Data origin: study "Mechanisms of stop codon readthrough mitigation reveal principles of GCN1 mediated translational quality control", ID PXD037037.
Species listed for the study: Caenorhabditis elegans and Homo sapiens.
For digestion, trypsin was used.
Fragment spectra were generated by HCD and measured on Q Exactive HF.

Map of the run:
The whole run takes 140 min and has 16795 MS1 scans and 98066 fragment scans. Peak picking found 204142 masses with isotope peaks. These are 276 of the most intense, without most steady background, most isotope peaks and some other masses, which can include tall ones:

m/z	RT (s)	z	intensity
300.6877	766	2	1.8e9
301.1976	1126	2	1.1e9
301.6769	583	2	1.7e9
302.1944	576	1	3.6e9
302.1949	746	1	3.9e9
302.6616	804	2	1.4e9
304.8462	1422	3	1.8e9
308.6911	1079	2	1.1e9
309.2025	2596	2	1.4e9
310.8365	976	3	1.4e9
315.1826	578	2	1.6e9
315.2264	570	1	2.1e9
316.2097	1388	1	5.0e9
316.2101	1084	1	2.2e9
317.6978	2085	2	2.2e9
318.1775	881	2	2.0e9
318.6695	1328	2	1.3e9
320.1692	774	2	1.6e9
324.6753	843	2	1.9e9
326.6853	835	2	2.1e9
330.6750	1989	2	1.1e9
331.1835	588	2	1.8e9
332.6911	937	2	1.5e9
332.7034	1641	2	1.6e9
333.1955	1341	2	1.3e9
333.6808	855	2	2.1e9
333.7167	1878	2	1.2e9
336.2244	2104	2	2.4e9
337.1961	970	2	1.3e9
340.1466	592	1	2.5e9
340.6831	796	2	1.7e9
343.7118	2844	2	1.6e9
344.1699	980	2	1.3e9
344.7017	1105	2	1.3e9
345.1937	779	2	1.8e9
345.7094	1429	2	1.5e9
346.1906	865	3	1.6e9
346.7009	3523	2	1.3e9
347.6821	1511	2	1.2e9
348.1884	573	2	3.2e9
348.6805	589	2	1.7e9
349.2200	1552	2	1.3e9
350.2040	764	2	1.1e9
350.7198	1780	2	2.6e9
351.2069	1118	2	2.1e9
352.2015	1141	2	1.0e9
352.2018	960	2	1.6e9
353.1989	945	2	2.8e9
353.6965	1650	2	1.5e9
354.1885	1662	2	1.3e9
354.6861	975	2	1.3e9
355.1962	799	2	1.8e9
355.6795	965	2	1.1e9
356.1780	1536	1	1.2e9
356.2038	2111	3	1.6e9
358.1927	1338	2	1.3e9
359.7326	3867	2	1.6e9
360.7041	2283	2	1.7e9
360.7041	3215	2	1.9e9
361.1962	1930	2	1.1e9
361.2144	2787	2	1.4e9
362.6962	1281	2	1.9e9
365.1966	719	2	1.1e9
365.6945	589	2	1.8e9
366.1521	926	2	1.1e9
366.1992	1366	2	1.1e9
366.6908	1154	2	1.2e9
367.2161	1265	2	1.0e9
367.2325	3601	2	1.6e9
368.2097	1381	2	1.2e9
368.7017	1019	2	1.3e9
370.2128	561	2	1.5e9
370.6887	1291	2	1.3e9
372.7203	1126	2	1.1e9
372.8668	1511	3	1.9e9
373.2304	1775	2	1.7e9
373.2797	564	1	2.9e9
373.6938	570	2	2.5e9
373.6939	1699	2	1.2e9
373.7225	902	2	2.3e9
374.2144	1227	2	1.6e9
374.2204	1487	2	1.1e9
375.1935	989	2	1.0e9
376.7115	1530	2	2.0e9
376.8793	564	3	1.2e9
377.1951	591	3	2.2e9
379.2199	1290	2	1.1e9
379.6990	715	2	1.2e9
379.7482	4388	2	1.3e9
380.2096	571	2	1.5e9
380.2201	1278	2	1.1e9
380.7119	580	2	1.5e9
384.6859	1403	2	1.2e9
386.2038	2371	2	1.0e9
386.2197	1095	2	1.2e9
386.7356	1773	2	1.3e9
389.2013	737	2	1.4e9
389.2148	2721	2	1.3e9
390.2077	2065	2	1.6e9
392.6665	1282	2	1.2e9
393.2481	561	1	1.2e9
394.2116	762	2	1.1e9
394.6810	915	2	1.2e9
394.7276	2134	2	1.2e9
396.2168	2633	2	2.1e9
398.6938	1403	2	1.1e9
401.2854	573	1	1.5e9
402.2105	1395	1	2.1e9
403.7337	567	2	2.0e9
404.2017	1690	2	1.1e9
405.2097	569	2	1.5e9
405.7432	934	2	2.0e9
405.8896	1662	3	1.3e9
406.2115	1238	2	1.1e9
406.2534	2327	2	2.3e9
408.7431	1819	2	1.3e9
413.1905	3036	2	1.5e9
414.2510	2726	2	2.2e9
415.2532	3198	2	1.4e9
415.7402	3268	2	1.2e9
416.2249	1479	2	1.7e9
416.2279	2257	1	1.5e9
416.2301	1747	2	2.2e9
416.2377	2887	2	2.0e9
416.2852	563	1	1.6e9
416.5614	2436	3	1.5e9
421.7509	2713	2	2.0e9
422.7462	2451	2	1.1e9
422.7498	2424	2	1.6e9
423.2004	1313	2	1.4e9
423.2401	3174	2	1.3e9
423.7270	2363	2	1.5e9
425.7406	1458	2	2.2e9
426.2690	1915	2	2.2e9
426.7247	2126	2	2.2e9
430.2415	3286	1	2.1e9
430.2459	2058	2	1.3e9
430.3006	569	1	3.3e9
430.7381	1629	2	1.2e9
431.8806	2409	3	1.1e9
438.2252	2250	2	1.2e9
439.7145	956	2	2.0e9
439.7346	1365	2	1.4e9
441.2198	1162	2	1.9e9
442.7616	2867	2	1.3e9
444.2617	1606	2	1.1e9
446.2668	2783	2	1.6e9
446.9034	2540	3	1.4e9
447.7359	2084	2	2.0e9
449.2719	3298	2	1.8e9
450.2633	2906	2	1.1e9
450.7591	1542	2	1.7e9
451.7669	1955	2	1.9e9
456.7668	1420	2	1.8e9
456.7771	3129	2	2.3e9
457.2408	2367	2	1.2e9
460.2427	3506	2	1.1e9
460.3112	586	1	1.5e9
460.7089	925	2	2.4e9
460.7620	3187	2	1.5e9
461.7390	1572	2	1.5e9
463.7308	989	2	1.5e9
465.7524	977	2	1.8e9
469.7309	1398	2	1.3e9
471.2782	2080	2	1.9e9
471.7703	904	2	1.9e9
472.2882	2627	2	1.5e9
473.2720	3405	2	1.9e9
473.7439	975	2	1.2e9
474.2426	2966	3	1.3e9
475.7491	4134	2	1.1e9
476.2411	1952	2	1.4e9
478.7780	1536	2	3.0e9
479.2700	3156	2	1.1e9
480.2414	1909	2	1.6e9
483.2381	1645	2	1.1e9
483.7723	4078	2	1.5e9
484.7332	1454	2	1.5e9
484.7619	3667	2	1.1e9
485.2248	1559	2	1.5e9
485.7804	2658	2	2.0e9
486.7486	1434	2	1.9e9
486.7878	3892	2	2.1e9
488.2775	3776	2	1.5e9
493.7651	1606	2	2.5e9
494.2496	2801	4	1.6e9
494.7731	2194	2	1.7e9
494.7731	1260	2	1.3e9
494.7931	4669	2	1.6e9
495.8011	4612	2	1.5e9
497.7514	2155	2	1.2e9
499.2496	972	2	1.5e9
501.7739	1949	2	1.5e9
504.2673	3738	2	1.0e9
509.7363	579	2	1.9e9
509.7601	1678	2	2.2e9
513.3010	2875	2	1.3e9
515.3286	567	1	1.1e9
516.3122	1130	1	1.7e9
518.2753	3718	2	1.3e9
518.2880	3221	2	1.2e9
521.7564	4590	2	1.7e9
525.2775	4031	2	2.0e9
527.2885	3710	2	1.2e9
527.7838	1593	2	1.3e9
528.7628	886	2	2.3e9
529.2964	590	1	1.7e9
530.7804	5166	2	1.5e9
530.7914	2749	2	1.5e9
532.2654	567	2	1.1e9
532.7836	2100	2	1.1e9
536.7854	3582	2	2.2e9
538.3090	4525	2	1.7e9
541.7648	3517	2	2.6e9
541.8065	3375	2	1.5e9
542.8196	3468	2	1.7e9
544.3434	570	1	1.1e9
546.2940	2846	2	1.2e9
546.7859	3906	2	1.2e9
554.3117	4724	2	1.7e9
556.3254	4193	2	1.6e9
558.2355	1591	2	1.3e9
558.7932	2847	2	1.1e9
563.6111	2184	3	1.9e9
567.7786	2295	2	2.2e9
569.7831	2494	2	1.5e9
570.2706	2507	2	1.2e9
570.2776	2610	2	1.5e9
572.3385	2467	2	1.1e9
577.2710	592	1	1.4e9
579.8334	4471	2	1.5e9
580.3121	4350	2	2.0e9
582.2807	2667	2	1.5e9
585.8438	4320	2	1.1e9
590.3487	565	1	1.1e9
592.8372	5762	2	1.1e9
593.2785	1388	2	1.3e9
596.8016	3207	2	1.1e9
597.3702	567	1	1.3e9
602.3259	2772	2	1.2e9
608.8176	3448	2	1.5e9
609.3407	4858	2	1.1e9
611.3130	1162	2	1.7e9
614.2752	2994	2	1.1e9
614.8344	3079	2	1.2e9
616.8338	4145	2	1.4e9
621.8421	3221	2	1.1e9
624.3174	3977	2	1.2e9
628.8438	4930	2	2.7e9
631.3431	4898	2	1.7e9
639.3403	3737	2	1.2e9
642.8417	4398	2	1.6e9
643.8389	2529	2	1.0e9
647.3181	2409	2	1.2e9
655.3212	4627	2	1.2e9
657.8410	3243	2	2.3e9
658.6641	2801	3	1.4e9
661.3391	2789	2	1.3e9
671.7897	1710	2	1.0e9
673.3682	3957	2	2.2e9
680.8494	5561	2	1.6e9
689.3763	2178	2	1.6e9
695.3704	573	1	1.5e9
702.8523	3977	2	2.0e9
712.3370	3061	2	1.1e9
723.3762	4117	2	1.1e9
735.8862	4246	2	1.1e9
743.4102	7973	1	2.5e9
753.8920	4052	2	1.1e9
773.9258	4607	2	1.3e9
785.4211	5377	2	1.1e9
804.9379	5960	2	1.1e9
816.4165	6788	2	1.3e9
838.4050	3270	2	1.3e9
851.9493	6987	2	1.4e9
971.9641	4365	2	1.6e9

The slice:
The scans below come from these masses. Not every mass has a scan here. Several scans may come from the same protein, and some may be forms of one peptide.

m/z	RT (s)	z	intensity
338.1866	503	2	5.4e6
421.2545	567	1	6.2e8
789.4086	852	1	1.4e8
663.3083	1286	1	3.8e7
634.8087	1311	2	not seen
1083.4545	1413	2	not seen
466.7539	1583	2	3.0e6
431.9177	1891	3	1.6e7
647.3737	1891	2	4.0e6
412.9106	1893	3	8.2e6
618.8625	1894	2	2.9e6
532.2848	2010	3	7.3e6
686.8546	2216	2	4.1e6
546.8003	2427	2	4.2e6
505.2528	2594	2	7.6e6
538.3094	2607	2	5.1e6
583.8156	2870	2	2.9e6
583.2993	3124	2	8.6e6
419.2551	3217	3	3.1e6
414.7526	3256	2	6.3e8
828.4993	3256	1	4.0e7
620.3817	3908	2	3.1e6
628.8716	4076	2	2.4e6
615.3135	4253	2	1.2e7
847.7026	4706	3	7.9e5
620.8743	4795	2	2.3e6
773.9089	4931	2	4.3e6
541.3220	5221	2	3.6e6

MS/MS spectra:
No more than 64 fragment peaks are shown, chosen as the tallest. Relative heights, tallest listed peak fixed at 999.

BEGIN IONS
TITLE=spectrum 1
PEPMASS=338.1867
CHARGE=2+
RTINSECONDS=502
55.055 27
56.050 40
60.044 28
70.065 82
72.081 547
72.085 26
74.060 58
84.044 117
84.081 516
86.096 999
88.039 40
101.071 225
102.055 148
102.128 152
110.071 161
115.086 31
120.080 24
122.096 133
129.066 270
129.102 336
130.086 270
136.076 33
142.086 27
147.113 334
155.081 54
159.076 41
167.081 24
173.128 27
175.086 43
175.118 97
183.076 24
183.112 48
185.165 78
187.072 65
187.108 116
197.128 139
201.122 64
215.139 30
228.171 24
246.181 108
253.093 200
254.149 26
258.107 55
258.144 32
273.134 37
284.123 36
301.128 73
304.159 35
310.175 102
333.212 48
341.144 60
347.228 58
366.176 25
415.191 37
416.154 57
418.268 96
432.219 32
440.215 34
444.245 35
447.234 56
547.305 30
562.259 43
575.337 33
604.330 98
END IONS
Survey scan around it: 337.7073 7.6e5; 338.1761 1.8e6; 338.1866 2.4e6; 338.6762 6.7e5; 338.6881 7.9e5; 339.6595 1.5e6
Putative peptide: AGEATVK
Confidence: 99%
Protein: Large ribosomal subunit protein bL9m (MRPL9, Q9BYD2, Homo sapiens)
What each peak is:
y1	147.113
y2	246.181
y3	347.228
y4	418.268
y5	547.305
y6	604.330
b2	129.066
b3	258.107
y1-H2O	129.102
y1-NH3	130.086
y2-H2O	228.171
y4-NH3++	201.122
a2	101.071
imm V	72.081
imm T	74.060
imm E-H2O	84.044
imm K-NH3	84.081
imm E	102.055

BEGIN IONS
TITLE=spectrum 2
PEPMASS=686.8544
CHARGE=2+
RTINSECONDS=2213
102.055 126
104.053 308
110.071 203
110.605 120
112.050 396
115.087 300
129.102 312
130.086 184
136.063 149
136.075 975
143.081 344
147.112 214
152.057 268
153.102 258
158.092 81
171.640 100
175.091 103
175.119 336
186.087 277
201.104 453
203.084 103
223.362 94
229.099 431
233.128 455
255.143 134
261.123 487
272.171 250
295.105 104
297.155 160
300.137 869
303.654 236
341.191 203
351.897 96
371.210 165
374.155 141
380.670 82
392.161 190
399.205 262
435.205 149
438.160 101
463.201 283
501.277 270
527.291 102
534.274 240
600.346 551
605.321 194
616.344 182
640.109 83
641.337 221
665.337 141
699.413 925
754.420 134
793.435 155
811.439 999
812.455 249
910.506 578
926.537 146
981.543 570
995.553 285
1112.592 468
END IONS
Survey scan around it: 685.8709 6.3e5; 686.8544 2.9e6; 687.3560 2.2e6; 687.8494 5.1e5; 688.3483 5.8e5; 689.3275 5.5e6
Putative peptide: YPMAVGLNK(+58.01)GHK
Confidence: 75%
Protein: Large ribosomal subunit protein eL36 (RPL36, Q9Y3U8, Homo sapiens), if the peptide is right
What each peak is:
y1	147.112
y3	341.191
y4	527.291
y5	641.337
y6	754.420
y7	811.439
y8	910.506
y9	981.543
y10	1112.592
y11++	605.321
b2	261.123
b3	392.161
b4	463.201
y1-H2O	129.102
y1-NH3	130.086
b3-H2O	374.155
a2	233.128
a4	435.205
internal MA-CO	175.091
internal PM-CO	201.104
internal MA	203.084
internal PM	229.099
internal PMA	300.137
internal PMAV	399.205
imm M	104.053
imm H	110.071
imm Y	136.075

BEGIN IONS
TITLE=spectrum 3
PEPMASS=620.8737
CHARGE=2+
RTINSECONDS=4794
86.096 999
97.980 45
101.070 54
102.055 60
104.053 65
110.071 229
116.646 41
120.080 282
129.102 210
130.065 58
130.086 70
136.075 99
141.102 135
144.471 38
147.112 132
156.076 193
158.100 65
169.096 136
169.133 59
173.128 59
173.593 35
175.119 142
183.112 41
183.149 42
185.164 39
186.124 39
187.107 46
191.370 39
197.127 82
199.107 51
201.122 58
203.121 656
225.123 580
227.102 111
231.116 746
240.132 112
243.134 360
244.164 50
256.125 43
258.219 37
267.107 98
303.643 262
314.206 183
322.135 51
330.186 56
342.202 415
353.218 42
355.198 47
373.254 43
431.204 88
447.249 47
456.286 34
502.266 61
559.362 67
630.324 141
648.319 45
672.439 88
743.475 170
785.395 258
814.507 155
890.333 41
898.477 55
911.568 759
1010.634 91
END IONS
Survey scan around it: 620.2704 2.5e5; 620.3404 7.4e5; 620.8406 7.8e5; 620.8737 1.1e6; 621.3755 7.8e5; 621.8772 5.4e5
Putative peptide: MVVPAALK(+58.01)VVR
Confidence: 75%
Protein: Large ribosomal subunit protein uL13 (RPL13A, P40429, Homo sapiens) (or a close relative), if the peptide is right
What each peak is:
y1	175.119
y3	373.254
y5	672.439
y6	743.475
y7	814.507
y8	911.568
y8++	456.286
y9	1010.634
b2	231.116
b3	330.186
a2	203.121
internal PA-CO	141.102
internal PA	169.096
internal VP-CO	169.133
internal VP	197.127
internal PAA	240.132
internal PAAL	353.218
imm L/I	86.096
imm M	104.053

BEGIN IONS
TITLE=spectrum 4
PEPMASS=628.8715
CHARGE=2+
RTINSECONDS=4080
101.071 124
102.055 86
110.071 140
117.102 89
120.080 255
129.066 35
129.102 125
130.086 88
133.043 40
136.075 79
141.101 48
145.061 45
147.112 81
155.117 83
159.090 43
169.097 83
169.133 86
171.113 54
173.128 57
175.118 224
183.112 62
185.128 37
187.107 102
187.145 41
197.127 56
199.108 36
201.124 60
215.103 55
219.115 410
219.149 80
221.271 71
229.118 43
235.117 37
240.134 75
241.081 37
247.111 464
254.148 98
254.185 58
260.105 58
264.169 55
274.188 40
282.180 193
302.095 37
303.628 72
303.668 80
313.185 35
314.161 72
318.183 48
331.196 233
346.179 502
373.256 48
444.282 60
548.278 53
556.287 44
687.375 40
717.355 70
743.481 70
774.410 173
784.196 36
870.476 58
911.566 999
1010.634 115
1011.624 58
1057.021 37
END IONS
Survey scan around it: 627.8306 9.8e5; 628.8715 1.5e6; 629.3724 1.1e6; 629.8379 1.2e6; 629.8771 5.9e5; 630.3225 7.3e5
Putative peptide: M(+15.99)VVPAALK(+58.01)VVR
Confidence: 60%
Protein: Large ribosomal subunit protein uL13 (RPL13A, P40429, Homo sapiens) (or a close relative), if the peptide is right
What each peak is:
y1	175.118
y2	274.188
y3	373.256
y6	743.481
y8	911.566
y9	1010.634
b2	247.111
b3	346.179
b2-CH4SO	183.112
b3-CH4SO	282.180
a2	219.115
a3	318.183
internal PA-CO	141.101
internal PA	169.097
internal VP-CO	169.133
internal AL	185.128
internal VP	197.127
internal PAA	240.134

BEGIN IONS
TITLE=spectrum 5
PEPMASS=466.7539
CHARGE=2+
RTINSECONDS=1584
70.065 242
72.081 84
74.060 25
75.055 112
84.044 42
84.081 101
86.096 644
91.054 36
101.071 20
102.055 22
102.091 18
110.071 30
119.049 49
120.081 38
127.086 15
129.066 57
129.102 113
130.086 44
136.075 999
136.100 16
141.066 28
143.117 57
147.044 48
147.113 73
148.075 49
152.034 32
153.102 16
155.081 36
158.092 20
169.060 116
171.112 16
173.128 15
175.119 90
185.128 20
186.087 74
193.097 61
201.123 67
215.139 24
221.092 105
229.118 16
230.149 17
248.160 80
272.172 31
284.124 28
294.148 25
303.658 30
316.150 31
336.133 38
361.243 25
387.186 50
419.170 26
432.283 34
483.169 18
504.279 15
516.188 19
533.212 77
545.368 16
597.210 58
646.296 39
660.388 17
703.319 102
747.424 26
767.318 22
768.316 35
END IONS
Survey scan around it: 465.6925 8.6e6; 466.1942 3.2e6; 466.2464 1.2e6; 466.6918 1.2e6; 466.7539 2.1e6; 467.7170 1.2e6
Putative peptide: GQSDIAITK
Confidence: 99%
Protein: DNA replication licensing factor MCM4 (MCM4, P33991, Homo sapiens)
What each peak is:
y1	147.113
y2	248.160
y3	361.243
y4	432.283
y5	545.368
y6	660.388
y7	747.424
b2	186.087
y1-H2O	129.102
y1-NH3	130.086
y2-H2O	230.149
b2-NH3	169.060
a2	158.092
internal SDI	316.150
internal SDIA	387.186
imm T	74.060
imm Q-NH3	84.044
imm K-NH3	84.081
imm L/I	86.096
imm Q	101.071

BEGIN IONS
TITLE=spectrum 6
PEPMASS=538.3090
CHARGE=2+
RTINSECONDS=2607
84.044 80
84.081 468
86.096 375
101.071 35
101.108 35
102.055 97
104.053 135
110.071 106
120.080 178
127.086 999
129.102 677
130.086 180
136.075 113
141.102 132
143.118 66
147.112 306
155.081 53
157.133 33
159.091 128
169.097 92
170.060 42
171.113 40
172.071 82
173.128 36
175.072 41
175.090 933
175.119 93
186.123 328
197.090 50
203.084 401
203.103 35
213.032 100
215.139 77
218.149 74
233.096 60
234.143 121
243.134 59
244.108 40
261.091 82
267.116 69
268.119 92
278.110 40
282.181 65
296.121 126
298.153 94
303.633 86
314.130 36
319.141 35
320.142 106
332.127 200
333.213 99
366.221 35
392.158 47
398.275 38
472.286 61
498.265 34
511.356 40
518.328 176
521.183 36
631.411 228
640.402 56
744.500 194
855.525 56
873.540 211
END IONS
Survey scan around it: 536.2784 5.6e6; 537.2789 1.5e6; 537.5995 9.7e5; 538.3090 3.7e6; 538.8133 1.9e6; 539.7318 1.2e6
Putative peptide: AMELLK(+57.02)VSK
Confidence: 90%
Protein: Large ribosomal subunit protein eL36 (RPL36, Q9Y3U8, Homo sapiens)
What each peak is:
y1	147.112
y2	234.143
y3	333.213
y4	518.328
y5	631.411
y6	744.500
y7	873.540
b2	203.084
b3	332.127
y1-H2O	129.102
y1-NH3	130.086
y7-H2O	855.525
a2	175.090
internal LK(+57.02)V	398.275
internal LLK(+57.02)V	511.356
imm E-H2O	84.044
imm K-NH3	84.081
imm L/I	86.096
imm K	101.108
imm E	102.055
imm M	104.053

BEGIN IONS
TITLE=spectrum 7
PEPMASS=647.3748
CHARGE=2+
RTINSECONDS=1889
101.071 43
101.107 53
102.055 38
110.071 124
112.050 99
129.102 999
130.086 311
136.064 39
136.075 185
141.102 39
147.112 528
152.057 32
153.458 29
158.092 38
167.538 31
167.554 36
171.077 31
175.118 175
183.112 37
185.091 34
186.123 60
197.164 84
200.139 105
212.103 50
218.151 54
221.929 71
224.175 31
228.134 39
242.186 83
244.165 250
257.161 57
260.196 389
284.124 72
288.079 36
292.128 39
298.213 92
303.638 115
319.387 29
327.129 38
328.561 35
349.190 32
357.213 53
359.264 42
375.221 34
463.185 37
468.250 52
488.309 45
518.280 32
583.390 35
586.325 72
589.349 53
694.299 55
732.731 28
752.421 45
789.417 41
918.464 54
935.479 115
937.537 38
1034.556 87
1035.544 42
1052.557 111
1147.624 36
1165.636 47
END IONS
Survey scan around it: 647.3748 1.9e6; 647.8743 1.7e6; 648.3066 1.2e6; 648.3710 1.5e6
Putative peptide: KIDK(+57.02)YTEVLK
Confidence: 90%
Protein: Large ribosomal subunit protein uL13 (RPL13A, P40429, Homo sapiens)
What each peak is:
y1	147.112
y2	260.196
y3	359.264
y4	488.309
y5	589.349
y6	752.421
y7	937.537
y8	1052.557
y9	1165.636
b2	242.186
b3	357.213
b7	935.479
b7++	468.250
b8	1034.556
b9	1147.624
y1-H2O	129.102
y1-NH3	130.086
y8-NH3	1035.544
y8-NH3++	518.280
b2-H2O	224.175
b6-NH3	789.417
b7-NH3	918.464
a1	101.107
imm E	102.055
imm Y	136.075

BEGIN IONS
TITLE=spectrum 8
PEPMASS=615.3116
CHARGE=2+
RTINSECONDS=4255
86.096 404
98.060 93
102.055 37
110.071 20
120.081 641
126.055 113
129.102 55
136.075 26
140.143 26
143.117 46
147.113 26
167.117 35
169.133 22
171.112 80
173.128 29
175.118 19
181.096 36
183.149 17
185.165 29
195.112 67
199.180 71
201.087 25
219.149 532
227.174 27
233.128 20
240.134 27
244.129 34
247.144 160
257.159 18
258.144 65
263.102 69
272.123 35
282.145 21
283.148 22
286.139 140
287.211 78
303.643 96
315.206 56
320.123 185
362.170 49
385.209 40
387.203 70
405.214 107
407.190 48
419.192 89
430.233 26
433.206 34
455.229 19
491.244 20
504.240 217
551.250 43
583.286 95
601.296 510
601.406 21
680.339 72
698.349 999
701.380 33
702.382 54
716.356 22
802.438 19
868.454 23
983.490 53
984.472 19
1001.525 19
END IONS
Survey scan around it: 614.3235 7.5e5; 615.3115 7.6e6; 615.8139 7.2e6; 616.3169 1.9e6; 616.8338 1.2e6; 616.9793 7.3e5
Putative peptide: VFDGIPPPYD(-18.01)K
Confidence: 85%
Protein: Large ribosomal subunit protein uL13 (RPL13A, P40429, Homo sapiens) (or a close relative)
What each peak is:
y1	147.113
y2	244.129
y3	407.190
y4	504.240
y5	601.296
y6	698.349
y8	868.454
y9	983.490
b2	247.144
b3	362.170
b4	419.192
y1-H2O	129.102
y5-H2O	583.286
y6-H2O	680.339
a2	219.149
internal GI-CO	143.117
internal PP-CO	167.117
internal GI	171.112
internal PP	195.112
internal FD	263.102
internal DGI	286.139
internal FDG	320.123
internal FDGI	433.206
internal PPPY	455.229
imm L/I	86.096
imm F	120.081
imm Y	136.075

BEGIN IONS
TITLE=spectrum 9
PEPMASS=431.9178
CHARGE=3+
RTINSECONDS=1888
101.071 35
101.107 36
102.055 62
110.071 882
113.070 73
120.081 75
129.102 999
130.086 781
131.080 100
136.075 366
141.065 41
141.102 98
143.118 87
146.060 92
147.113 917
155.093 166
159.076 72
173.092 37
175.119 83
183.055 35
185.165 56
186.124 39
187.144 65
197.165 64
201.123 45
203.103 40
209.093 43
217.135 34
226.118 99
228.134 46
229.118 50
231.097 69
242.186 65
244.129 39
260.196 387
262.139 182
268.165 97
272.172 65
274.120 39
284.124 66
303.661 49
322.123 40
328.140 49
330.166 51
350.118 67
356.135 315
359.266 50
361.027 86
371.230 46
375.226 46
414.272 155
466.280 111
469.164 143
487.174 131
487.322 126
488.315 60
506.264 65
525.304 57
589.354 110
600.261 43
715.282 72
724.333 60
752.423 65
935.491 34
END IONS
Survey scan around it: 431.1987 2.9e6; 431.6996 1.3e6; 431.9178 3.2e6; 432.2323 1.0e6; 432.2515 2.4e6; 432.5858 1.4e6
Putative peptide: KIDK(+57.02)YTEVLK
Confidence: 45%
Runners-up: K(+57.02)IDKYTEVLK, 25%
The peaks do not settle the modification site.
Protein: Large ribosomal subunit protein uL13 (RPL13A, P40429, Homo sapiens), if the peptide is right
What each peak is (top candidate):
y1	147.113
y2	260.196
y3	359.266
y4	488.315
y5	589.354
y6	752.423
b2	242.186
b7	935.491
y1-H2O	129.102
y1-NH3	130.086
b4-NH3	525.304
a1	101.107
internal TEV	330.166
imm E	102.055
imm Y	136.075

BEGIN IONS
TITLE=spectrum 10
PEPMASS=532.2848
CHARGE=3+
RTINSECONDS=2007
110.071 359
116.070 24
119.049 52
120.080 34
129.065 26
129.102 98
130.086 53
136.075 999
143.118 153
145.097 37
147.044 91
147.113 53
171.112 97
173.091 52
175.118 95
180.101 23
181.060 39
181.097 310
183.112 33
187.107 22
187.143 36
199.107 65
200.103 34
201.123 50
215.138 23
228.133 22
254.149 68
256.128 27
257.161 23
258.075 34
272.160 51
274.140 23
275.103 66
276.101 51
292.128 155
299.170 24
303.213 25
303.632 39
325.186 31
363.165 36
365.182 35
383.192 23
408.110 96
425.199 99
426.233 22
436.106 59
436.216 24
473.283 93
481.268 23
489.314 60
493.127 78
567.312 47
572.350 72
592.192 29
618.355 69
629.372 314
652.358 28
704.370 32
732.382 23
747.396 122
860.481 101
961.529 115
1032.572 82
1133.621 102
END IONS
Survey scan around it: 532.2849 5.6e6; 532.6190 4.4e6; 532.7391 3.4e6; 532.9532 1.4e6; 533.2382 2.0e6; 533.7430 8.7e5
Putative peptide: YQAVTATLEEK(+58.01)RK
Confidence: 75%
Protein: Large ribosomal subunit protein uL13 (RPL13A, P40429, Homo sapiens) (or a close relative), if the peptide is right
What each peak is:
y1	147.113
y2	303.213
y3	489.314
y4	618.355
y5	747.396
y6	860.481
y7	961.529
y7++	481.268
y8	1032.572
y9	1133.621
y9++	567.312
y11++	652.358
b2	292.128
b3	363.165
y1-H2O	129.102
y1-NH3	130.086
b2-NH3	275.103
internal AV-CO	143.118
internal TA-CO	145.097
internal AV	171.112
internal TA	173.091
internal VT-H2O	183.112
internal TL-CO	187.143
internal QA	200.103
internal VT	201.123
internal TL	215.138
internal AVT-H2O	254.149
internal TAT-H2O	256.128
internal AVT	272.160
internal TAT	274.140
internal QAV	299.170
imm Y	136.075

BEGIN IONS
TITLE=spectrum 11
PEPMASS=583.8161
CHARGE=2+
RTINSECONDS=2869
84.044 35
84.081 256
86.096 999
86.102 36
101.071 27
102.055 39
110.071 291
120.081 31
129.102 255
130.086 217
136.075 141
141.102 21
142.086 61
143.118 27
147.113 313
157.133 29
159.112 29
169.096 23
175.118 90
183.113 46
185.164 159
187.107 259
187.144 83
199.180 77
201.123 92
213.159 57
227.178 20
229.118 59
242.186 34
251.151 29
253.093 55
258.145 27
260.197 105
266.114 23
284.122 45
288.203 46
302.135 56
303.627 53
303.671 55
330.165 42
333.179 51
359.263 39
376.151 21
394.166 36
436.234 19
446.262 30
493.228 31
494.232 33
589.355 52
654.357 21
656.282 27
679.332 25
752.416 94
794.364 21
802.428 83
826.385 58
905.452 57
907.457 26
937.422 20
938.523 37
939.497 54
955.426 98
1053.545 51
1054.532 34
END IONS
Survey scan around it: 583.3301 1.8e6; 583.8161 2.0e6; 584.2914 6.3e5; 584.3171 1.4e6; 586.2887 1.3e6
Against scan 7, this peptide measures about 127.12 Da lighter. Recurring here: that scan's y1, y2, y3, y5 and y6.
Putative peptide: IDK(+58.01)YTEVLK
Confidence: 75%
Protein: Large ribosomal subunit protein uL13 (RPL13A, P40429, Homo sapiens), if the peptide is right
What each peak is:
y1	147.113
y2	260.197
y3	359.263
y5	589.355
y6	752.416
y7	938.523
y8	1053.545
b2	229.118
b5	679.332
y1-H2O	129.102
y1-NH3	130.086
y2-H2O	242.186
a2	201.123
internal VL-CO	185.164
internal VL	213.159
internal DK(+58.01)	302.135
internal TEV	330.165
internal YTEV	493.228
imm E-H2O	84.044
imm K-NH3	84.081
imm L/I	86.096
imm E	102.055
imm Y	136.075

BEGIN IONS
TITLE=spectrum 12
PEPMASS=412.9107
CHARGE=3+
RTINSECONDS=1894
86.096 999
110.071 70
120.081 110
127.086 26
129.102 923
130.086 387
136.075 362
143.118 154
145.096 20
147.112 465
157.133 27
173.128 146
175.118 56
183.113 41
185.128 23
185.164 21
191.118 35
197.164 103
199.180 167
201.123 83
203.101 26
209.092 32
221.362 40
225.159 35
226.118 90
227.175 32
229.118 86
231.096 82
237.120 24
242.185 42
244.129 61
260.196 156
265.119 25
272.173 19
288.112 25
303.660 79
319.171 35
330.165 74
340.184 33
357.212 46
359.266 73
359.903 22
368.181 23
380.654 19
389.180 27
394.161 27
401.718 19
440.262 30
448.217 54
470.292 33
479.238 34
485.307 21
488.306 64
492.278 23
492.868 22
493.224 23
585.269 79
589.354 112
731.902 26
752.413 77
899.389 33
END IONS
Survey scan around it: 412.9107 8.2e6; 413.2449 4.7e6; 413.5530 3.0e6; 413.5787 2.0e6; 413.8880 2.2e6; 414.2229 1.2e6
Compared with scan 7, the neutral mass is about 57.02 Da lighter. Recurring here: scan 7's b2, b3, y1, y2, y3, y4, y5 and y6.
Putative peptide: KIDKYTEVLK
Confidence: 99%
Protein: Large ribosomal subunit protein uL13 (RPL13A, P40429, Homo sapiens)
What each peak is:
y1	147.112
y2	260.196
y3	359.266
y4	488.306
y5	589.354
y6	752.413
b2	242.185
b3	357.212
b4	485.307
y1-H2O	129.102
y1-NH3	130.086
y4-H2O	470.292
b2-NH3	225.159
b3-NH3	340.184
internal ID-CO	201.123
internal TE-CO	203.101
internal ID	229.118
internal TE	231.096
internal DK	244.129
internal YT	265.119
internal TEV	330.165
internal YTE	394.161
internal YTEV	493.224
imm L/I	86.096
imm Y	136.075

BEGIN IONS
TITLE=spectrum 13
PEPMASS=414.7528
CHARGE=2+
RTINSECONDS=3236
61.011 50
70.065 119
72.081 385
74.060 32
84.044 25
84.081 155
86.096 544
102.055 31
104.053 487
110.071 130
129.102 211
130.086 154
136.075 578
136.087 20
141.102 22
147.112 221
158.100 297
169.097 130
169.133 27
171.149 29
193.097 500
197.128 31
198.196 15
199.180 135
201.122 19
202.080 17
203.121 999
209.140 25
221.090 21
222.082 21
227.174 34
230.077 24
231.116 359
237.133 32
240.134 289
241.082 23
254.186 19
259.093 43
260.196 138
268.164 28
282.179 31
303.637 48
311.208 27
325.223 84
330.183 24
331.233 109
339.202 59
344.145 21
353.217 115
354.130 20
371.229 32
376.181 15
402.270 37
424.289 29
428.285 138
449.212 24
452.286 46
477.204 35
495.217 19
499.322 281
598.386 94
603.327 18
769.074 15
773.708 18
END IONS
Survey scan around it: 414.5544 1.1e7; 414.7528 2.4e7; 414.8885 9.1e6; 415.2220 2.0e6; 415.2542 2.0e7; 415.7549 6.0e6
Putative peptide: MVVPAALK
Confidence: 99%
Protein: Large ribosomal subunit protein uL13 (RPL13A, P40429, Homo sapiens) (or a close relative)
What each peak is:
y1	147.112
y2	260.196
y3	331.233
y4	402.270
y5	499.322
y6	598.386
b2	231.116
b3	330.183
y1-H2O	129.102
y1-NH3	130.086
a2	203.121
internal PA-CO	141.102
internal PA	169.097
internal VP-CO	169.133
internal VP	197.128
internal PAA	240.134
internal VPA	268.164
internal VPAA	339.202
internal PAAL	353.217
imm P	70.065
imm V	72.081
imm K-NH3	84.081
imm L/I	86.096
imm M	104.053

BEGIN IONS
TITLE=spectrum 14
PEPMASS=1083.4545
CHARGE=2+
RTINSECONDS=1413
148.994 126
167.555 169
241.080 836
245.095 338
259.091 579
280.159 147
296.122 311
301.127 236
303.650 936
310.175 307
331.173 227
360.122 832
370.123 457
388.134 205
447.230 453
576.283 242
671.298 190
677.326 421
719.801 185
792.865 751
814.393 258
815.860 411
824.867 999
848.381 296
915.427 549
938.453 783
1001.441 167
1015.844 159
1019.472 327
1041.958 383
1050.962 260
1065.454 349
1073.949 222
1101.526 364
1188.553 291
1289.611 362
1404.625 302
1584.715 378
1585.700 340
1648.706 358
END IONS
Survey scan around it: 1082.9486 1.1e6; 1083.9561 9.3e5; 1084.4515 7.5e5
Putative peptide: EEEEPM(+15.99)DTSSVTHTEHYK selected as M+1
Confidence: 98%
Protein: Heterogeneous nuclear ribonucleoprotein R (HNRNPR, O43390, Homo sapiens)
What each peak is:
y2	310.175
y3	447.230
y4	576.283
y5	677.326
y6	814.393
y7	915.427
y9	1101.526
y10	1188.553
y11	1289.611
y12	1404.625
y14	1648.706
y14++	824.867
b2	259.091
b3	388.134
y14-CH4SO	1584.715
y14-CH4SO++	792.865
y14-H2O++	815.860
b2-H2O	241.080
b3-H2O	370.123
precursor-H2O++	1073.949
internal PM(+15.99)	245.095
internal HY	301.127
internal PM(+15.99)D	360.122

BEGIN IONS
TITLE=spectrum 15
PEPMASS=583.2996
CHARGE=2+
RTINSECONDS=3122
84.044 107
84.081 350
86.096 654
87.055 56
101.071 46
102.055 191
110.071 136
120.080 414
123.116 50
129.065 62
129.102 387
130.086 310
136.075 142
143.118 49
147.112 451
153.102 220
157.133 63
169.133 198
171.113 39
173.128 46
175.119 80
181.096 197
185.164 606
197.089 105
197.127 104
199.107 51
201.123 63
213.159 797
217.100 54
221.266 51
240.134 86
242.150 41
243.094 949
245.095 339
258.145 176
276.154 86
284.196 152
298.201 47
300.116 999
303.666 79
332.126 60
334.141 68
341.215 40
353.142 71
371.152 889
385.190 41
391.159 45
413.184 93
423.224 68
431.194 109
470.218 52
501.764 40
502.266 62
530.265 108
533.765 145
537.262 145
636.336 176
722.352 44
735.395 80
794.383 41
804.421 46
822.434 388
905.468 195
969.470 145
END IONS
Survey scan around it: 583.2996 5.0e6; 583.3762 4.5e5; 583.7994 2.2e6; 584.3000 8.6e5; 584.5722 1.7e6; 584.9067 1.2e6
Putative peptide: VPM(+15.99)SVVNFEK
Confidence: 99%
Protein: Large ribosomal subunit protein bL9m (MRPL9, Q9BYD2, Homo sapiens)
What each peak is:
y1	147.112
y2	276.154
y3	423.224
y4	537.262
y5	636.336
y6	735.395
y7	822.434
y8	969.470
y9++	533.765
b2	197.127
b4	431.194
b5	530.265
y1-H2O	129.102
y1-NH3	130.086
y2-H2O	258.145
y7-H2O	804.421
y8-CH4SO	905.468
y9-CH4SO++	501.764
b4-H2O	413.184
a2	169.133
a5	502.266
internal PM(+15.99)S	332.126
internal M(+15.99)SV	334.141
internal NFE	391.159
imm E-H2O	84.044
imm K-NH3	84.081
imm N	87.055
imm E	102.055
imm F	120.080

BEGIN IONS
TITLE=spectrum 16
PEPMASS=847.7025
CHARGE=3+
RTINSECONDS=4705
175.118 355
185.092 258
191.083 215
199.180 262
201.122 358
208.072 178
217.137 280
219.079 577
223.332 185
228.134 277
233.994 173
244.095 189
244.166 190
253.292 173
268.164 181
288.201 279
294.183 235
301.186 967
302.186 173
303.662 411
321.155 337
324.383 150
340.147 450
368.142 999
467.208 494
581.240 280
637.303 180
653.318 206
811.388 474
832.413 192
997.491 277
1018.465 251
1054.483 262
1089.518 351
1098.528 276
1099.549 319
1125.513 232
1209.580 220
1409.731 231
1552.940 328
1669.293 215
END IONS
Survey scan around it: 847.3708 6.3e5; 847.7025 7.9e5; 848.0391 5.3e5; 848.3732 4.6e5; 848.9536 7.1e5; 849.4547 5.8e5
Putative peptide: no reliable match

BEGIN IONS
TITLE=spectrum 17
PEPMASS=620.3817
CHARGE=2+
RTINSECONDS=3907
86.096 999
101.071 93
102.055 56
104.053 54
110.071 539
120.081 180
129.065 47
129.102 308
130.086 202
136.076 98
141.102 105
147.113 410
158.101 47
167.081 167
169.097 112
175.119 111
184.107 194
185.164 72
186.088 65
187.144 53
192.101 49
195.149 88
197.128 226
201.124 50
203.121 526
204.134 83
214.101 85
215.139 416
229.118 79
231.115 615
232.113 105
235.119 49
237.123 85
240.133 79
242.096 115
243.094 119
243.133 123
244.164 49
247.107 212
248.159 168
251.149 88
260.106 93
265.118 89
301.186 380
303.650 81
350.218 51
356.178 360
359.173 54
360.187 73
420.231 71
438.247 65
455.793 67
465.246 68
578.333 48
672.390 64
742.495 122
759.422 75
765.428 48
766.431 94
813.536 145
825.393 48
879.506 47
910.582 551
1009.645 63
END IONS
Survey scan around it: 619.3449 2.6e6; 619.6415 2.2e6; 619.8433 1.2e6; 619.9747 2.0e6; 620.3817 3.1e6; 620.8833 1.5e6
Relative to scan 13, the neutral mass is about 411.26 Da heavier. The peaks in common include that scan's b2. Shifted by that mass: that scan's y3 to 742.495 (y6 here), y4 to 813.536 (y7 here), y5 to 910.582 (y8 here), y6 to 1009.645 (y9 here).
Putative peptide: MVVPAALK(+57.02)VVR
Confidence: 65%
Protein: Large ribosomal subunit protein uL13 (RPL13A, P40429, Homo sapiens) (or a close relative), if the peptide is right
What each peak is:
y1	175.119
y6	742.495
y7	813.536
y8	910.582
y8++	455.793
y9	1009.645
b2	231.115
a2	203.121
internal PAA	240.133
imm L/I	86.096
imm M	104.053

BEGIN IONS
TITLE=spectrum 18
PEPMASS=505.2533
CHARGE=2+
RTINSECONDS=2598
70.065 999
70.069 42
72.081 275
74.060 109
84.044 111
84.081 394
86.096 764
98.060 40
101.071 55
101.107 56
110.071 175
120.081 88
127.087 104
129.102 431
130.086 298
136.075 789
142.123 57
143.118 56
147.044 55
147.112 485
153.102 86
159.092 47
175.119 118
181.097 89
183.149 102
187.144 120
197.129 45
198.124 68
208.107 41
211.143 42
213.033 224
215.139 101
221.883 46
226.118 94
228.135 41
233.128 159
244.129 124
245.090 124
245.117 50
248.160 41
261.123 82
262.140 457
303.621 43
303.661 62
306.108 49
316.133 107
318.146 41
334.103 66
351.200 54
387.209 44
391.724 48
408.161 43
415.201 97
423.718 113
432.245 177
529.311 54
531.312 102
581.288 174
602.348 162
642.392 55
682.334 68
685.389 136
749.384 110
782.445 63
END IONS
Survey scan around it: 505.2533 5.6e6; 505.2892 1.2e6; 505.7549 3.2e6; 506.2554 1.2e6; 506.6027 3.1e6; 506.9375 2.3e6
Putative peptide: YPM(+15.99)AVGLN(+0.98)K
Confidence: 99%
Protein: Large ribosomal subunit protein eL36 (RPL36, Q9Y3U8, Homo sapiens)
What each peak is:
y1	147.112
y2	262.140
y4	432.245
y5	531.312
y6	602.348
y7	749.384
y8++	423.718
b2	261.123
b3	408.161
y1-H2O	129.102
y1-NH3	130.086
y2-H2O	244.129
y7-CH4SO	685.389
y8-CH4SO++	391.724
a2	233.128
internal AVG	228.135
internal PM(+15.99)A	316.133
internal M(+15.99)AV	318.146
internal PM(+15.99)AV	415.201
imm P	70.065
imm V	72.081
imm K-NH3	84.081
imm L/I	86.096
imm K	101.107
imm Y	136.075

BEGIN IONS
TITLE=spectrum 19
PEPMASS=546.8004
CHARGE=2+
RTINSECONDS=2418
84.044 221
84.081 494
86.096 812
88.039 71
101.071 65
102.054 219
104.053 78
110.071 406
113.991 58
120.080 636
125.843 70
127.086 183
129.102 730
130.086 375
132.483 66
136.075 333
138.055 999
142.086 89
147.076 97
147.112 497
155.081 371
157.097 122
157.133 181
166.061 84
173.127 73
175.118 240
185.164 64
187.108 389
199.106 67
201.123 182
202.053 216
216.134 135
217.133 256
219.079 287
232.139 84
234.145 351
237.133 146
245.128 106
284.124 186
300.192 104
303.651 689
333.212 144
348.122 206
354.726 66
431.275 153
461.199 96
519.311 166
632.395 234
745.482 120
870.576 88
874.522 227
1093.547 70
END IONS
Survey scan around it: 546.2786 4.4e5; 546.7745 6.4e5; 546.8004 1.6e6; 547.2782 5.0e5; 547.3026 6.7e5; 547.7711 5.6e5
Compared with scan 6, the neutral mass is about 16.98 Da heavier. Recurring here: that scan's y1, y2 and y3.
Putative peptide: AM(+15.99)ELLK(+58.01)VSK
Confidence: 75%
Protein: Large ribosomal subunit protein eL36 (RPL36, Q9Y3U8, Homo sapiens), if the peptide is right
What each peak is:
y1	147.112
y2	234.145
y3	333.212
y4	519.311
y5	632.395
y6	745.482
y7	874.522
b2	219.079
b3	348.122
y1-H2O	129.102
y1-NH3	130.086
y2-H2O	216.134
b2-CH4SO	155.081
b3-CH4SO	284.124
imm E-H2O	84.044
imm K-NH3	84.081
imm L/I	86.096
imm E	102.054
imm M	104.053

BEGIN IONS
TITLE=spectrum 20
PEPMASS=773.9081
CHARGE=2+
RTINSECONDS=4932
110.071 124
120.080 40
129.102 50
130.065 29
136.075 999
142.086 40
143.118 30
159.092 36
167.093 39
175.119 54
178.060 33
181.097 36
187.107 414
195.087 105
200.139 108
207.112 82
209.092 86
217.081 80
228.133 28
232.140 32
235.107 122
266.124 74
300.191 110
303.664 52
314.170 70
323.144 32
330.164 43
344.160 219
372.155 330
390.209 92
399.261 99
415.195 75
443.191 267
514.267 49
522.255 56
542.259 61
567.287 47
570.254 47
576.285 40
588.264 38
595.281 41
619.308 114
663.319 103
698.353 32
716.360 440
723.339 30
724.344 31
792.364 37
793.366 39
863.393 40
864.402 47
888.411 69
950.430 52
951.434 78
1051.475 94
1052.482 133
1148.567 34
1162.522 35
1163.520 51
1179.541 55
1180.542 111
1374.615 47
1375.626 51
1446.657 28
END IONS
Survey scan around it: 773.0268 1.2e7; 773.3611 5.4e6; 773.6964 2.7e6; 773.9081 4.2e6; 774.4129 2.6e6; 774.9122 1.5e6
Putative peptide: LK(+58.01)VFDGIPPPYDK
Confidence: 40%
Protein: Large ribosomal subunit protein uL13 (RPL13A, P40429, Homo sapiens) (or a close relative), if the peptide is right
What each peak is:
y4	522.255
y5	619.308
y6	716.360
y10	1148.567
b2	300.191
b3	399.261
y1-H2O	129.102
y6-H2O	698.353
internal PPPYD	570.254
imm F	120.080
imm Y	136.075

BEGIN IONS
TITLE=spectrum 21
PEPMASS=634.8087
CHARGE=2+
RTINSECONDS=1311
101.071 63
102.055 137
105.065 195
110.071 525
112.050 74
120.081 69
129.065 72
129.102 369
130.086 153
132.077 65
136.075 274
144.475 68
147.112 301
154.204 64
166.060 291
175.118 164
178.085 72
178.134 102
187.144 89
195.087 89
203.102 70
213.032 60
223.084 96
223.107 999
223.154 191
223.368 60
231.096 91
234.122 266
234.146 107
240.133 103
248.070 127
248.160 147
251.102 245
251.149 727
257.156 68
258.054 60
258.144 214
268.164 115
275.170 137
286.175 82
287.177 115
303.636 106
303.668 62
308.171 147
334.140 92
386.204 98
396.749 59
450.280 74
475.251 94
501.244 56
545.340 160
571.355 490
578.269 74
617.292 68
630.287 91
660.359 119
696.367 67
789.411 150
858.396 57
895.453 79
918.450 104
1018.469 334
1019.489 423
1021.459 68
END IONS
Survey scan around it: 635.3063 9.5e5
Putative peptide: LHGLDEEAEQK
Confidence: 90%
Protein: DNA replication licensing factor MCM4 (MCM4, P33991, Homo sapiens)
What each peak is:
y1	147.112
y2	275.170
y4	475.251
y9	1018.469
y10++	578.269
b2	251.149
b3	308.171
y1-H2O	129.102
y1-NH3	130.086
y2-NH3	258.144
y3-H2O	386.204
a2	223.154
imm Q	101.071
imm E	102.055
imm H	110.071

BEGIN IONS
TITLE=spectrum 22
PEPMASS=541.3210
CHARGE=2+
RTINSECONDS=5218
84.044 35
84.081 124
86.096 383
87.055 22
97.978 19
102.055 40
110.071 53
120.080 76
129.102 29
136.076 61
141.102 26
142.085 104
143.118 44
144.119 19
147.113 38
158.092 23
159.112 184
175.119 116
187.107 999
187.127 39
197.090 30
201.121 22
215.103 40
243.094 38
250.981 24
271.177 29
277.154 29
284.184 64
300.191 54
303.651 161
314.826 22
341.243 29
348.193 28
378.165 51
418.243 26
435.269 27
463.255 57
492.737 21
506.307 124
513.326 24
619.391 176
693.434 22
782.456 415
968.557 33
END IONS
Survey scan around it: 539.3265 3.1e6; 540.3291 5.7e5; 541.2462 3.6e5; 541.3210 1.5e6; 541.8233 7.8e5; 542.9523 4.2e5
Putative peptide: LK(+58.01)YLAFLR
Confidence: 75%
Protein: Large ribosomal subunit protein uL13 (RPL13A, P40429, Homo sapiens), if the peptide is right
What each peak is:
y1	175.119
y3	435.269
y4	506.307
y5	619.391
y6	782.456
y7	968.557
b2	300.191
b3	463.255
y1-NH3	158.092
y2-NH3	271.177
y3-NH3	418.243
internal YL	277.154
internal YLA	348.193
imm L/I	86.096
imm F	120.080
imm Y	136.076

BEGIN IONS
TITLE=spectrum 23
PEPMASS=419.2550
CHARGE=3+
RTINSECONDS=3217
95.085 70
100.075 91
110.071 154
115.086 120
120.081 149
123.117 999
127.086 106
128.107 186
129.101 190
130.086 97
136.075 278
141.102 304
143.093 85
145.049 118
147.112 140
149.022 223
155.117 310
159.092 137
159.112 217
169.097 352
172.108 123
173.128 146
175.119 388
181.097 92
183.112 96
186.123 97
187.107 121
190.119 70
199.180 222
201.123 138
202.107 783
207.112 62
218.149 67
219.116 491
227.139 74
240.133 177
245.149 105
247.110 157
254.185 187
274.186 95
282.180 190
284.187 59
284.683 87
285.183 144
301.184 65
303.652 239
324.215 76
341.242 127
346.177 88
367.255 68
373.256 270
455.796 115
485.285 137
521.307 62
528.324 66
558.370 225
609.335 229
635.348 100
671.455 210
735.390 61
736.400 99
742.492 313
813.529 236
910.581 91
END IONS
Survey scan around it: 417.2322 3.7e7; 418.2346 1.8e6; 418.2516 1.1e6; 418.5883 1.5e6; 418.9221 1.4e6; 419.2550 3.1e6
Putative peptide: M(+15.99)VVPAALK(+57.02)VVR
Confidence: 90%
Protein: Large ribosomal subunit protein uL13 (RPL13A, P40429, Homo sapiens) (or a close relative)
What each peak is:
y1	175.119
y2	274.186
y3	373.256
y4	558.370
y5	671.455
y6	742.492
y7	813.529
y8	910.581
y8++	455.796
b2	247.110
b3	346.177
b2-CH4SO	183.112
b3-CH4SO	282.180
b6-CH4SO	521.307
a2	219.116
internal PAA	240.133

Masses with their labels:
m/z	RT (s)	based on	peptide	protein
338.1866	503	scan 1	AGEATVK	MRPL9
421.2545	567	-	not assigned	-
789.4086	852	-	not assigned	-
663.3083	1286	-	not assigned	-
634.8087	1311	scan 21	LHGLDEEAEQK	MCM4
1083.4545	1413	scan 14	EEEEPM(+15.99)DTSSVTHTEHYK selected as M+1	HNRNPR
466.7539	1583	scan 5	GQSDIAITK	MCM4
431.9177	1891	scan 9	KIDK(+57.02)YTEVLK (only a guess)	RPL13A, if the peptide is right
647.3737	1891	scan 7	KIDK(+57.02)YTEVLK	RPL13A
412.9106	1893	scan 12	KIDKYTEVLK	RPL13A
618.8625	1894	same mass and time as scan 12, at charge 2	KIDKYTEVLK	RPL13A
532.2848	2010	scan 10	YQAVTATLEEK(+58.01)RK (uncertain)	RPL13A (or a close relative), if the peptide is right
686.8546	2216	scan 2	YPMAVGLNK(+58.01)GHK (uncertain)	RPL36, if the peptide is right
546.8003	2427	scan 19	AM(+15.99)ELLK(+58.01)VSK (uncertain)	RPL36, if the peptide is right
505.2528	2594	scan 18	YPM(+15.99)AVGLN(+0.98)K	RPL36
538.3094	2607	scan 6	AMELLK(+57.02)VSK	RPL36
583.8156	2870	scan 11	IDK(+58.01)YTEVLK (uncertain)	RPL13A, if the peptide is right
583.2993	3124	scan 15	VPM(+15.99)SVVNFEK	MRPL9
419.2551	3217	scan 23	M(+15.99)VVPAALK(+57.02)VVR	RPL13A (or a close relative)
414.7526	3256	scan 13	MVVPAALK	RPL13A (or a close relative)
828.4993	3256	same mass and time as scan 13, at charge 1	MVVPAALK	RPL13A (or a close relative)
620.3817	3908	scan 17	MVVPAALK(+57.02)VVR (uncertain)	RPL13A (or a close relative), if the peptide is right
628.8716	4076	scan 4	M(+15.99)VVPAALK(+58.01)VVR (uncertain)	RPL13A (or a close relative), if the peptide is right
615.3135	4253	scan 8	VFDGIPPPYD(-18.01)K	RPL13A (or a close relative)
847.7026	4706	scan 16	not assigned	-
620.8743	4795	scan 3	MVVPAALK(+58.01)VVR (uncertain)	RPL13A (or a close relative), if the peptide is right
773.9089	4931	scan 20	LK(+58.01)VFDGIPPPYDK (only a guess)	RPL13A (or a close relative), if the peptide is right
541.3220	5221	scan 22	LK(+58.01)YLAFLR (uncertain)	RPL13A, if the peptide is right

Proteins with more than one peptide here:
- Scans 1 and 15: 2 peptides of Large ribosomal subunit protein bL9m (MRPL9, Q9BYD2, Homo sapiens). These scans cover residues 159-165 and 233-242 of its 267 residues.
- Scans 5 and 21: 2 peptides of DNA replication licensing factor MCM4 (MCM4, P33991, Homo sapiens). These scans cover residues 429-439 and 829-837 of its 863 residues.
- Scans 6 and 18: 2 peptides of Large ribosomal subunit protein eL36 (RPL36, Q9Y3U8, Homo sapiens). These scans cover residues 5-13 and 57-65 of its 105 residues. Scans 2 and 19 may belong here too.
- Scans 7, 8, 12, 13 and 23: 4 peptides of Large ribosomal subunit protein uL13 (RPL13A, P40429, Homo sapiens). These scans cover residues 104-114, 118-128 and 188-197 of its 203 residues. 3 of the peptides could also come from a close relative. Scans 3, 4, 9, 10, 11, 17, 20 and 22 may belong here too.